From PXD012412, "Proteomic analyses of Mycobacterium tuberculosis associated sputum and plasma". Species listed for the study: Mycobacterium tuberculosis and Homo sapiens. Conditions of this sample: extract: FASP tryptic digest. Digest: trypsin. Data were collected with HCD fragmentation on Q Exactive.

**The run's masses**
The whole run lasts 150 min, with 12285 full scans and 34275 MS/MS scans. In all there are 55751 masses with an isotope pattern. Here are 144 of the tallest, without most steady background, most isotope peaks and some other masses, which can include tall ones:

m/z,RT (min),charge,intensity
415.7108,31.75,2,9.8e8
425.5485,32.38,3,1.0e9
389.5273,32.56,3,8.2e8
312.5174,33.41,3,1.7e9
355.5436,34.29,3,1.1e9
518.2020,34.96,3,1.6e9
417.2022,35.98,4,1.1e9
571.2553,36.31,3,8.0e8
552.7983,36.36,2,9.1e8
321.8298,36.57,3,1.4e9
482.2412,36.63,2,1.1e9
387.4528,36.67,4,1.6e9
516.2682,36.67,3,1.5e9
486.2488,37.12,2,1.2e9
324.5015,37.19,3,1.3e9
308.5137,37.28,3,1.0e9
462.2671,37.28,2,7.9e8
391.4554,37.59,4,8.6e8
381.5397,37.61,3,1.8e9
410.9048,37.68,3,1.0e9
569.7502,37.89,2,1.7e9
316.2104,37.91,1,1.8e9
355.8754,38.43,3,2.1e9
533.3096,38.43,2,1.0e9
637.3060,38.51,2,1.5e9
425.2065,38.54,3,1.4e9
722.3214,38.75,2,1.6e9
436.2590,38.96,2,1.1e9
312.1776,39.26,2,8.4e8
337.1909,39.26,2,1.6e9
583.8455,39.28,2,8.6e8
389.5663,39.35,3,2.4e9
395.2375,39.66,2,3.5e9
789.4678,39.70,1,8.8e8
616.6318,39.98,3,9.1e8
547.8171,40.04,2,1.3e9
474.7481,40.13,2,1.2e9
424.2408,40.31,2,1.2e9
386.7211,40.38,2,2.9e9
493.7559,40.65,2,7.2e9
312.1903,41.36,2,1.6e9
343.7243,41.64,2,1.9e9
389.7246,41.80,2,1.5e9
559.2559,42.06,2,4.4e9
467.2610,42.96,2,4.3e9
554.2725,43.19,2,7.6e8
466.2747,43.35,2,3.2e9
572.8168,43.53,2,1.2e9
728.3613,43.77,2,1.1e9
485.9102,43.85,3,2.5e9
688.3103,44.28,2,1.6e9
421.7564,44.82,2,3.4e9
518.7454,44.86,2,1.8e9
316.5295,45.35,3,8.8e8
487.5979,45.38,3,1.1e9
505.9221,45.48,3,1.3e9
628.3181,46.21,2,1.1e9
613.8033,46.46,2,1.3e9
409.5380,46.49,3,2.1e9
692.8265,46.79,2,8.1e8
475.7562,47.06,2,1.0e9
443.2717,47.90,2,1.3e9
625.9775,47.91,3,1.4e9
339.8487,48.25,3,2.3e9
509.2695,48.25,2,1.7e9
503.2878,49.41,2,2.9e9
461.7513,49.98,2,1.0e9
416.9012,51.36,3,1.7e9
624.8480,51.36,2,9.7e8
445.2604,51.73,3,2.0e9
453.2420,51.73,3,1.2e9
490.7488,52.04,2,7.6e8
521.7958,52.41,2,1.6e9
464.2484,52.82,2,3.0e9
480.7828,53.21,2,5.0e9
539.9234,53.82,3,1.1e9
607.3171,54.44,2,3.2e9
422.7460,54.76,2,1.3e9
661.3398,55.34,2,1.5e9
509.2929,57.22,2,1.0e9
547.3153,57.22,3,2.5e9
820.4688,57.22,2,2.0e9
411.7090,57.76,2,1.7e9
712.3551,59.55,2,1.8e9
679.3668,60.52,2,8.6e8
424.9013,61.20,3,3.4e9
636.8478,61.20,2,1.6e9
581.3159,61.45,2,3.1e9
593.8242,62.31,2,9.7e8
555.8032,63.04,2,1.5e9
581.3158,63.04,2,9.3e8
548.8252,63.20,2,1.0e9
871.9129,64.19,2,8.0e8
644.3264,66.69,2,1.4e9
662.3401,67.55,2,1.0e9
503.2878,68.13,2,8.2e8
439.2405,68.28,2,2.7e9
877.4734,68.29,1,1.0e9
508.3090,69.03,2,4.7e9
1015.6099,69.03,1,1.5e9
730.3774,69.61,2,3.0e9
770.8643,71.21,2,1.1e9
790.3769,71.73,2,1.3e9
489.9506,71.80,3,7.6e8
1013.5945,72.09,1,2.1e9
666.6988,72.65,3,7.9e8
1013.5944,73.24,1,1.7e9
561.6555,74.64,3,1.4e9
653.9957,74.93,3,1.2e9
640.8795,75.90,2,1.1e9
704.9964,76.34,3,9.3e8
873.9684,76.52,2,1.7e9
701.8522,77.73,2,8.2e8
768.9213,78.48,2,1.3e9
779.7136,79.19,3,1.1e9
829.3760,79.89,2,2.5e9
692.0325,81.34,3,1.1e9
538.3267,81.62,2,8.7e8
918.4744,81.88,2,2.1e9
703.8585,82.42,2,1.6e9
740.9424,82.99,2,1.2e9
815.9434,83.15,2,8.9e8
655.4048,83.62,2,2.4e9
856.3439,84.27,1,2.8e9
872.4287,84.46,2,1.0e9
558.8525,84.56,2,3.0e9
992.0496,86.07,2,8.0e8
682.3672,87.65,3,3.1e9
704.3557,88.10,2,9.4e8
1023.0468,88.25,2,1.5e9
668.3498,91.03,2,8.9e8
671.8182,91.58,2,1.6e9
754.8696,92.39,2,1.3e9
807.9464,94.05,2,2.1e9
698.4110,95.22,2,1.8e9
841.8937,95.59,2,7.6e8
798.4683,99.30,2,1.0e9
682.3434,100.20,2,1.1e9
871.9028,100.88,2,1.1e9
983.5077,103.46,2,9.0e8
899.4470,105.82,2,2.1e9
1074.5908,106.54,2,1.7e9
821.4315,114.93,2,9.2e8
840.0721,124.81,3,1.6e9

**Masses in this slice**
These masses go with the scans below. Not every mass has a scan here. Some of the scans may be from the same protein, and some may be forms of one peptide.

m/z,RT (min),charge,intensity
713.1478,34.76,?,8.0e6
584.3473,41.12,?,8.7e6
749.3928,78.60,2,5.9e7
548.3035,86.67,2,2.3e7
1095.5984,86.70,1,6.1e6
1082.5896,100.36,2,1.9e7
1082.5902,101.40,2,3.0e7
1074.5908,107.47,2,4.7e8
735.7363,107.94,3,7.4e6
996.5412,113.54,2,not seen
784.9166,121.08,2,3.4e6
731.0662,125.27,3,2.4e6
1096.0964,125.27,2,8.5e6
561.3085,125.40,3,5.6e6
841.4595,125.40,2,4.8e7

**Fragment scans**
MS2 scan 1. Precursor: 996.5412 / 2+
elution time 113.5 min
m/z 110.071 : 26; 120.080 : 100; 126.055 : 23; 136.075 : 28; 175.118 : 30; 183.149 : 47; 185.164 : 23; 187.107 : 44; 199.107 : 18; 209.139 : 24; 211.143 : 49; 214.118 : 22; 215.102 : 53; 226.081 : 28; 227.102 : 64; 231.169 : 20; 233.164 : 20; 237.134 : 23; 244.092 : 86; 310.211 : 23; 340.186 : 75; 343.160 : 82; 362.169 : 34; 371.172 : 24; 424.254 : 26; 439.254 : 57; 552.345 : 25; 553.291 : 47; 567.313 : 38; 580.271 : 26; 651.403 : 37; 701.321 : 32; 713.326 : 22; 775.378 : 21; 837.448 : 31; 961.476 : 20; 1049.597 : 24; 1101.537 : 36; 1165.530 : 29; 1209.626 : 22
Labelled peaks:
b4: 439.254
b6: 651.403
b10: 1049.597
b3: 310.211
a2: 185.164
b11: 1209.626
y2: 231.169
Peptide matches:
* VLPELVQGNVC(cam)PLVNEVL (strong)
From: BPI fold-containing family A member 1 (BPIFA1, Q9NP55)

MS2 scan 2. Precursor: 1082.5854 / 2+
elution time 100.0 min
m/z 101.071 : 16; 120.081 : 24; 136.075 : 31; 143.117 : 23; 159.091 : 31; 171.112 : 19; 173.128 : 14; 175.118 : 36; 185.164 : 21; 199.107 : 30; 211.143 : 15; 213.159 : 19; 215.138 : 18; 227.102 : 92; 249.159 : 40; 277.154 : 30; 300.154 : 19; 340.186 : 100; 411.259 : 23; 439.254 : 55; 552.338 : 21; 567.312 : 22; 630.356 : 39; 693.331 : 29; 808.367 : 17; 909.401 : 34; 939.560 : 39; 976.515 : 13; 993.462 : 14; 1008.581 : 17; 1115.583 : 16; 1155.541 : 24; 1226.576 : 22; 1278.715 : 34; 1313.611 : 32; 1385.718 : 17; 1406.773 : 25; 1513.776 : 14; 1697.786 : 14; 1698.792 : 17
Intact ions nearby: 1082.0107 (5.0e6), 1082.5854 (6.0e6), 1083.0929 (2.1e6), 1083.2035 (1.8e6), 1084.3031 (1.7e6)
Labelled peaks:
internal LPE: 340.186
b4: 439.254
y5: 630.356
y1: 175.118
a4: 411.259
internal PELVQ: 567.312
b5: 552.338
a2: 185.164
b2: 213.159
y12: 1385.718
y9: 1115.583
Q immonium: 101.071
y13: 1513.776
y17²⁺: 976.515
Peptide matches:
* VLPELVQGNVC(cam)P(ox)LVNEVLR (very weak)
From: BPI fold-containing family A member 1 (BPIFA1, Q9NP55), if the peptide is right

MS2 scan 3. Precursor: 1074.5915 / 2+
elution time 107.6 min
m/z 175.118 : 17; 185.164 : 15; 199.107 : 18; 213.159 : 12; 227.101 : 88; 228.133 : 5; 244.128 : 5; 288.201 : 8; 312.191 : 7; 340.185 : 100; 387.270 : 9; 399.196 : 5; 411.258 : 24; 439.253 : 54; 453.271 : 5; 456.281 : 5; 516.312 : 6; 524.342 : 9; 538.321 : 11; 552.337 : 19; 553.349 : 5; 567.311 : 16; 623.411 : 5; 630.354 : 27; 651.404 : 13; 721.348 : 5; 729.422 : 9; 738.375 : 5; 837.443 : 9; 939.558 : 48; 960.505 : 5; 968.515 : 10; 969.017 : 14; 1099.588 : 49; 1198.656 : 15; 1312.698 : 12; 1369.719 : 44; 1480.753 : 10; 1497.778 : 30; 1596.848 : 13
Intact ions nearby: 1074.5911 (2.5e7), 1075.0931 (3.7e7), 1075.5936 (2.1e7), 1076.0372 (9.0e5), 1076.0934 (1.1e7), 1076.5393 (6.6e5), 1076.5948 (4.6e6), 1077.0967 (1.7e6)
Relative to scan 1, the neutral mass is about 156.10 Da heavier. Shared peaks include that scan's b4 and b6. Shifted by that mass: scan 1's y2 to 387.270 (y3 here).
Labelled peaks:
internal LPE: 340.185
internal PE: 227.101
b4: 439.253
y9: 1099.588
y8: 939.558
y12: 1369.719
y13: 1497.778
y5: 630.354
a4: 411.258
b5: 552.337
internal PE-CO: 199.107
y1: 175.118
internal PELVQ: 567.311
y10: 1198.656
a2: 185.164
y17²⁺ isotope: 969.017
b6: 651.404
y14: 1596.848
b2: 213.159
y11: 1312.698
y17²⁺: 968.515
y13-NH3: 1480.753
y6: 729.422
a5: 524.342
y3: 387.270
y2: 288.201
y4: 516.312
a6: 623.411
internal LPEL: 453.271
internal VQGN: 399.196
internal VQ: 228.133
Peptide matches:
* VLPELVQGNVC(cam)PLVNEVLR (very strong)
From: BPI fold-containing family A member 1 (BPIFA1, Q9NP55)

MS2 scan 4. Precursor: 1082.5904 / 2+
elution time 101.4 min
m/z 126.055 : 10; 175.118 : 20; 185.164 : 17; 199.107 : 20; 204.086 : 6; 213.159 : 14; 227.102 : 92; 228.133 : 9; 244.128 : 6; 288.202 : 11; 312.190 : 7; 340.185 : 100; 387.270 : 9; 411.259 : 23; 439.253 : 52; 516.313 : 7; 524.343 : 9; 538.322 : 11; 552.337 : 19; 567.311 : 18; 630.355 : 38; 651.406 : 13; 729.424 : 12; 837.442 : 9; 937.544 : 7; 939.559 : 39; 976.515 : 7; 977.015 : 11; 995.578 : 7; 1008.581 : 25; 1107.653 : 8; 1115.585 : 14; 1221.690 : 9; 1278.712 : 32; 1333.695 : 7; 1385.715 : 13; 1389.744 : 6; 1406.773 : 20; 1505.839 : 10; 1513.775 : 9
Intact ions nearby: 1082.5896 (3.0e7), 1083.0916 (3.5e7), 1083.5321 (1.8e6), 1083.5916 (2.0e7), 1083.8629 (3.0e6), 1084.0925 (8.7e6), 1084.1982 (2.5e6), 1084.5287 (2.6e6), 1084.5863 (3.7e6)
Against scan 3, this peptide measures about 16.00 Da heavier. Shared peaks include that scan's b5, b6, y1, y2, y3, y4, y5 and y6. Moved by the same mass, divided by the ion's charge: scan 3's y9 to 1115.585, y12 to 1385.715, y13 to 1513.775, y17²⁺ to 976.515.
Labelled peaks:
internal LPE: 340.185
b4: 439.253
y5: 630.355
a4: 411.259
y1: 175.118
b5: 552.337
internal PELVQ: 567.311
a2: 185.164
b2: 213.159
y9: 1115.585
y12: 1385.715
b6: 651.406
y6: 729.424
y2: 288.202
y17²⁺ isotope: 977.015
a5: 524.343
y13: 1513.775
y3: 387.270
y17²⁺: 976.515
y8-H2O: 937.544
y4: 516.313
Peptide matches:
* VLPELVQGNVC(cam)P(ox)LVNEVLR (moderate)
From: BPI fold-containing family A member 1 (BPIFA1, Q9NP55), if the peptide is right

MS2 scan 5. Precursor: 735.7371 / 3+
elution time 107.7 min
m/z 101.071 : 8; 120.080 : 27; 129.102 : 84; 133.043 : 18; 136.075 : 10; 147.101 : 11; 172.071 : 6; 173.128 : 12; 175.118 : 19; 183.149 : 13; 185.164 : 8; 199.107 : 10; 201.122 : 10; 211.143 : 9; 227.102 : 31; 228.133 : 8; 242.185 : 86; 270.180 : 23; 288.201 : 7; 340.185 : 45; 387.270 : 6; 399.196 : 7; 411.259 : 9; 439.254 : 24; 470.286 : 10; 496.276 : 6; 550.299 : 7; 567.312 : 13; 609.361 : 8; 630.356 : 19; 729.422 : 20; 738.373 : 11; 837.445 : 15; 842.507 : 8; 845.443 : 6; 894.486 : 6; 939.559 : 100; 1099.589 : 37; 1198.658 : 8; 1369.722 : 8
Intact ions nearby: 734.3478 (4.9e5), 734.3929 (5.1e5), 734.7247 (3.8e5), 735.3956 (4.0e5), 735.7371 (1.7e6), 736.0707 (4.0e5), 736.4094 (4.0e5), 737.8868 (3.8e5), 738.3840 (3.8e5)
Against scan 3, this peptide measures about 57.02 Da heavier. Shared peaks include that scan's y2, y3, y5, y6, y8, y9, y10 and y12. Moved by the same mass: scan 3's b2 to 270.180, b4 to 496.276, b5 to 609.361.
Labelled peaks:
y8: 939.559
a2: 242.185
a1: 129.102
internal LPE: 340.185
y9: 1099.589
internal PE: 227.102
internal PELV: 439.254
b2: 270.180
y6: 729.422
y1: 175.118
y5: 630.356
C(cam) immonium: 133.043
internal PELVQ: 567.312
internal LP-CO: 183.149
y8²⁺: 470.286
internal PE-CO: 199.107
internal LP: 211.143
y7: 842.507
y12: 1369.722
internal VQ: 228.133
b5: 609.361
y10: 1198.658
Q immonium: 101.071
y2: 288.201
internal VQGN: 399.196
y9²⁺: 550.299
b4: 496.276
internal GN: 172.071
y3: 387.270
Peptide matches:
* (cam)-VLPELVQGNVC(cam)PLVNEVLR (weak)
From: BPI fold-containing family A member 1 (BPIFA1, Q9NP55), if the peptide is right

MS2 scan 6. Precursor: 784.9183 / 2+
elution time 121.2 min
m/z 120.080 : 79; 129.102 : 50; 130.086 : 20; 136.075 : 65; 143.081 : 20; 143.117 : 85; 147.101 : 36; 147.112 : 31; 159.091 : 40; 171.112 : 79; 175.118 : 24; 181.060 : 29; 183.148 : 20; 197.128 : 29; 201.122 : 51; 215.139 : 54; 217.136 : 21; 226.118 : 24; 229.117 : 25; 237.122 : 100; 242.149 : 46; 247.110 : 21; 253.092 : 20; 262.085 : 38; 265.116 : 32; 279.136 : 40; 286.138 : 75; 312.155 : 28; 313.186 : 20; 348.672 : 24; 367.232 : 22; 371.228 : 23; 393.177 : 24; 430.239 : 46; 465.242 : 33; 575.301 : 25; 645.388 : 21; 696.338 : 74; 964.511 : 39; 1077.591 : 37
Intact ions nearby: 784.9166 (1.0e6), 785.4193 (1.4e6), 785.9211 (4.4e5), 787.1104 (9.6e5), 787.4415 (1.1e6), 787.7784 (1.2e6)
Labelled peaks:
a2: 143.117
b2: 171.112
b3: 286.138
y2-CH4SO: 215.139
y2: 279.136
b9: 964.511
b10: 1077.591
internal LVHD: 465.242
y3: 393.177
Peptide matches:
* GLDITLVHDIVNM(ox)L (moderate)
From: BPI fold-containing family A member 1 (BPIFA1, Q9NP55), if the peptide is right

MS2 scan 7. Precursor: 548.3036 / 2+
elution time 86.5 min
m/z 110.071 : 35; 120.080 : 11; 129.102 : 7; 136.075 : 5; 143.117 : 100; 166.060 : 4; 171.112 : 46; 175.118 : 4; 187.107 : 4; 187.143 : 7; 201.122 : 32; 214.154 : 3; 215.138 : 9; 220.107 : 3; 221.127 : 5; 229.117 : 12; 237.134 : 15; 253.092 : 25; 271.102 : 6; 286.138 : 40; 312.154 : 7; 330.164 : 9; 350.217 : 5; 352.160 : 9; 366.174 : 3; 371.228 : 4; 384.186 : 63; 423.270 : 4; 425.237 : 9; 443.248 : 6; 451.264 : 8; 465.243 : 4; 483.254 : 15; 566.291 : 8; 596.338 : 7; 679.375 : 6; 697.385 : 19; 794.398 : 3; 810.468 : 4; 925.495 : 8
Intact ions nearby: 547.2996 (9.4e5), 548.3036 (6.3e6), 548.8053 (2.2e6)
Labelled peaks:
a2: 143.117
y3: 384.186
b2: 171.112
b3: 286.138
H immonium: 110.071
internal HD: 253.092
y6: 697.385
internal VH: 237.134
y4: 483.254
y2-H2O: 229.117
internal IT: 215.138
internal VHD: 352.160
internal DIT: 330.164
y8: 925.495
internal TLVH: 451.264
y5: 596.338
internal IT-CO: 187.143
internal DIT-H2O: 312.154
y6-H2O: 679.375
internal LDIT: 443.248
internal LVH: 350.217
y7: 810.468
y4-H2O: 465.243
y3-H2O: 366.174
Peptide matches:
* GLDITLVHDI (very strong)
From: BPI fold-containing family A member 1 (BPIFA1, Q9NP55)

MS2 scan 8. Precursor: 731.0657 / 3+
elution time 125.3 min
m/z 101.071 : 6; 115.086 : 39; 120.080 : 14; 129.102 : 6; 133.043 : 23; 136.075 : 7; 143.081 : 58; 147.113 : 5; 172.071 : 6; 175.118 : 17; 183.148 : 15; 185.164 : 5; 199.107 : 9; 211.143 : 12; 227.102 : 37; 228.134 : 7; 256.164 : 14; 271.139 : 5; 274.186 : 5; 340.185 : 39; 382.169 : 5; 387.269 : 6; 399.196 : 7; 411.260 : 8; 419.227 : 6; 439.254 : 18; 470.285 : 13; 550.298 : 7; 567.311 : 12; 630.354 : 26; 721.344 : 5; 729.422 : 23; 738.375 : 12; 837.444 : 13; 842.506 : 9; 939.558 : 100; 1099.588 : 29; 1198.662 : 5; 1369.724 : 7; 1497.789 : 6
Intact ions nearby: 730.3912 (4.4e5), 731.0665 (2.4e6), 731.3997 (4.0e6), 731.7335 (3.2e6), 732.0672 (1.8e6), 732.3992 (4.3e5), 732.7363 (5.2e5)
Compared with scan 3, the neutral mass is about 43.01 Da heavier. Recurring here: scan 3's y3, y5, y6, y8, y9, y10, y12 and y13. Shifted by that mass: scan 3's b2 to 256.164.
Labelled peaks:
y8: 939.558
b1: 143.081
internal LPE: 340.185
a1: 115.086
internal PE: 227.102
y9: 1099.588
y5: 630.354
C(cam) immonium: 133.043
y6: 729.422
internal PELV: 439.254
y1: 175.118
internal LP-CO: 183.148
b2: 256.164
y8²⁺: 470.285
internal PELVQ: 567.311
internal LP: 211.143
internal PE-CO: 199.107
y7: 842.506
y12: 1369.724
internal VQGN: 399.196
y9²⁺: 550.298
internal VQ: 228.134
Q immonium: 101.071
y13: 1497.789
y3: 387.269
internal GN: 172.071
y10: 1198.662
internal GNV: 271.139
Peptide matches:
* (carb)-VLPELVQGNVC(cam)PLVNEVLR (strong)
From: BPI fold-containing family A member 1 (BPIFA1, Q9NP55)

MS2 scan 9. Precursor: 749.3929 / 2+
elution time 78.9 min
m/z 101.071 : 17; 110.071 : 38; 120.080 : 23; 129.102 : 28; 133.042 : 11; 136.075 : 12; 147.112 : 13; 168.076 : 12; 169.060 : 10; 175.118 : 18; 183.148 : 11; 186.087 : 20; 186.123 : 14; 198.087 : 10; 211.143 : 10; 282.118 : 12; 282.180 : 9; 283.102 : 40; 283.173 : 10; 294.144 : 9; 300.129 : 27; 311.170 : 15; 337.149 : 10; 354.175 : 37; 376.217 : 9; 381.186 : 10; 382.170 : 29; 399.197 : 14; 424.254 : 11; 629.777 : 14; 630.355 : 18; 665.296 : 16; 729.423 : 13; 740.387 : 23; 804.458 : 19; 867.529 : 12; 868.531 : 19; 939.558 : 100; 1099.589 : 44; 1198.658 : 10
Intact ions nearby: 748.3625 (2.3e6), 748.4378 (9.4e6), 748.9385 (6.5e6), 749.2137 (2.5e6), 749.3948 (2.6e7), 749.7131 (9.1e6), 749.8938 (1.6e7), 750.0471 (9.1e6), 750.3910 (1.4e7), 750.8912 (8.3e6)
Compared with scan 3, this peptide measures about 650.40 Da lighter. Shared peaks include scan 3's y1, y5, y6, y8, y9 and y10.
Labelled peaks:
y8: 939.558
y9: 1099.589
b3-NH3: 283.102
b4-NH3: 382.170
b3: 300.129
prec-H2O²⁺: 740.387
b2: 186.087
y5: 630.355
y1: 175.118
a1: 101.071
b4: 399.197
y6: 729.423
b3-H2O: 282.118
b2-H2O: 168.076
internal PL-CO: 183.148
C(cam) immonium: 133.042
internal PLVN: 424.254
internal PL: 211.143
b4-H2O: 381.186
y10: 1198.658
b2-NH3: 169.060
Peptide matches:
* QGNVC(cam)PLVNEVLR (very strong)
From: BPI fold-containing family A member 1 (BPIFA1, Q9NP55)

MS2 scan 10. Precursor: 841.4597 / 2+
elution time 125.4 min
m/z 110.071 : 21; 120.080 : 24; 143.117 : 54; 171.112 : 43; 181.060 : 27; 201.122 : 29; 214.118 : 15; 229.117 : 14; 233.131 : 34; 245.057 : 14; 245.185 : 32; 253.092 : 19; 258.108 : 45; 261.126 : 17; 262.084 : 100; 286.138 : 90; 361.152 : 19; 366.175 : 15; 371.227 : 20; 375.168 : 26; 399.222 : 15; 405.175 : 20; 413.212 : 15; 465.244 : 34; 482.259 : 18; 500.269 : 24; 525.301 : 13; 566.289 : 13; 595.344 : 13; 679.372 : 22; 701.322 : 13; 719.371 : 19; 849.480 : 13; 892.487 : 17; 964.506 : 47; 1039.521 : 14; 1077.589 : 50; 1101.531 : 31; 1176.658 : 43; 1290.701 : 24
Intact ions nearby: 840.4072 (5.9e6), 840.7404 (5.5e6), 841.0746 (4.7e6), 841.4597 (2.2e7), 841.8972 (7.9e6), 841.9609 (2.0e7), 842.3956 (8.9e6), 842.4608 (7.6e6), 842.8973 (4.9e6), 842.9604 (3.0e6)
Labelled peaks:
internal NM(ox): 262.084
b3: 286.138
a2: 143.117
b10: 1077.589
b9: 964.506
b2: 171.112
b11: 1176.658
internal LVHD: 465.244
internal M(ox)L-CO: 233.131
y2: 245.185
internal LD-CO: 201.122
internal NM(ox)L: 375.168
b12: 1290.701
b5: 500.269
H immonium: 110.071
a4: 371.227
internal VNM(ox): 361.152
internal HD: 253.092
b13²⁺: 719.371
b5-H2O: 482.259
internal M(ox)L: 261.126
internal VN: 214.118
internal HDI: 366.175
b4: 399.222
internal LD: 229.117
b8: 849.480
b6-H2O: 595.344
Peptide matches:
* GLDITLVHDIVNM(ox)LI (very strong)
From: BPI fold-containing family A member 1 (BPIFA1, Q9NP55)

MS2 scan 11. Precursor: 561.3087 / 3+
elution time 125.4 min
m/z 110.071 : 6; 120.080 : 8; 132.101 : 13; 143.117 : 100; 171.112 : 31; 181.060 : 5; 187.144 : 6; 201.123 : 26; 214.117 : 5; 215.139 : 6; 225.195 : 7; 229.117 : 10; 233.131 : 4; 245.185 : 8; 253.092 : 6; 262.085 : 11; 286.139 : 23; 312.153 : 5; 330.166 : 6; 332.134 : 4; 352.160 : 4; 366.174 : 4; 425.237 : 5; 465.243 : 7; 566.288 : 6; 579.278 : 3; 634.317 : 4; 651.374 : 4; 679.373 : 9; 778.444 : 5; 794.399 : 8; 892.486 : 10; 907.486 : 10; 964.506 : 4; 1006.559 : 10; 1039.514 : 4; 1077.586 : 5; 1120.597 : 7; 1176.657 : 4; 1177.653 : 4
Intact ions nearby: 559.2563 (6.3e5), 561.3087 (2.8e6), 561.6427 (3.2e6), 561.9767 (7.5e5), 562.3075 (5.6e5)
The same neutral mass as scan 10, in a different charge state and at about the same time. Shared peaks include scan 10's b2, b3, b9, b10, b11 and y2.
Labelled peaks:
a2: 143.117
b2: 171.112
internal LD-CO: 201.123
b3: 286.139
y1: 132.101
internal NM(ox): 262.085
internal LD: 229.117
y2: 245.185
internal LVHD: 465.243
internal HD: 253.092
H immonium: 110.071
internal IT-CO: 187.144
internal IT: 215.139
internal DIT: 330.166
b10: 1077.586
internal VN: 214.117
internal DIT-H2O: 312.153
b9: 964.506
internal HDI: 366.174
b11 isotope: 1177.653
b11: 1176.657
internal VHD: 352.160
Peptide matches:
* GLDITLVHDIVNM(ox)LI (very strong)
From: BPI fold-containing family A member 1 (BPIFA1, Q9NP55)

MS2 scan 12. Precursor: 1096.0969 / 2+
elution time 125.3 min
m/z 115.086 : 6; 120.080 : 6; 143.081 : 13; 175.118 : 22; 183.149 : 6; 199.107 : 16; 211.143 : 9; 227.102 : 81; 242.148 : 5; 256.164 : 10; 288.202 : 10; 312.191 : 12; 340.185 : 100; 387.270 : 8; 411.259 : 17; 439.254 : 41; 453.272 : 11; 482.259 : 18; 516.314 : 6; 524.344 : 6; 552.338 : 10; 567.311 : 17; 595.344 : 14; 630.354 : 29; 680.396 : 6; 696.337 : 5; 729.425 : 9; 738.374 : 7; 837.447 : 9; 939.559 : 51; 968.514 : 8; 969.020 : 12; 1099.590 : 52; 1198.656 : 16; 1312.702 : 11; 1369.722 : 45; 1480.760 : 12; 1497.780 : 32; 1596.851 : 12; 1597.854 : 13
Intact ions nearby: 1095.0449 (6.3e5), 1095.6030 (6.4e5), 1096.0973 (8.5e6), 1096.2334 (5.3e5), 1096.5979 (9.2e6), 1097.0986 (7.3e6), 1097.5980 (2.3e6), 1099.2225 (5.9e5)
Same neutral mass as scan 8, at another charge and at about the same time. Shared peaks include scan 8's y3, y5, y6, y8, y9, y10, y12 and y13.
Labelled peaks:
internal LPE: 340.185
internal PE: 227.102
y9: 1099.590
y8: 939.559
y12: 1369.722
internal PELV: 439.254
y13: 1497.780
y5: 630.354
y1: 175.118
b4: 482.259
internal PELVQ: 567.311
internal PE-CO: 199.107
y10: 1198.656
b5: 595.344
y14 isotope: 1597.854
b1: 143.081
y14: 1596.851
y17²⁺ isotope: 969.020
y13-NH3: 1480.760
y11: 1312.702
internal LPEL: 453.272
b2: 256.164
y2: 288.202
y6: 729.425
internal LP: 211.143
y3: 387.270
y17²⁺: 968.514
a1: 115.086
internal LP-CO: 183.149
y4: 516.314
Peptide matches:
* (carb)-VLPELVQGNVC(cam)PLVNEVLR (strong)
From: BPI fold-containing family A member 1 (BPIFA1, Q9NP55)

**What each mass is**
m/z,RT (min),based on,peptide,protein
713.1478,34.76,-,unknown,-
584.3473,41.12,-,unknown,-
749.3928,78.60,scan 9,QGNVC(cam)PLVNEVLR,BPIFA1
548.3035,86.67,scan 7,GLDITLVHDI,BPIFA1
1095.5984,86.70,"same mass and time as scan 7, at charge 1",GLDITLVHDI,BPIFA1
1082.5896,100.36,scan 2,VLPELVQGNVC(cam)P(ox)LVNEVLR (only a guess),"BPIFA1, if the peptide is right"
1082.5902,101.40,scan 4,VLPELVQGNVC(cam)P(ox)LVNEVLR (uncertain),"BPIFA1, if the peptide is right"
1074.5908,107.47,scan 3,VLPELVQGNVC(cam)PLVNEVLR,BPIFA1
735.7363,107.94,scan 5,(cam)-VLPELVQGNVC(cam)PLVNEVLR (uncertain),"BPIFA1, if the peptide is right"
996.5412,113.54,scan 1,VLPELVQGNVC(cam)PLVNEVL,BPIFA1
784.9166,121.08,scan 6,GLDITLVHDIVNM(ox)L (uncertain),"BPIFA1, if the peptide is right"
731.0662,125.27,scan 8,(carb)-VLPELVQGNVC(cam)PLVNEVLR,BPIFA1
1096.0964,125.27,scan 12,(carb)-VLPELVQGNVC(cam)PLVNEVLR,BPIFA1
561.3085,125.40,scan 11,GLDITLVHDIVNM(ox)LI,BPIFA1
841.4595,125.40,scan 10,GLDITLVHDIVNM(ox)LI,BPIFA1

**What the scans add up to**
- Scans 1, 3, 7, 8, 9, 10, 11 and 12: 5 peptides of BPI fold-containing family A member 1 (BPIFA1, Q9NP55). These scans cover residues 214-247 of its 256 residues. Scans 2, 4, 5 and 6 may belong here too.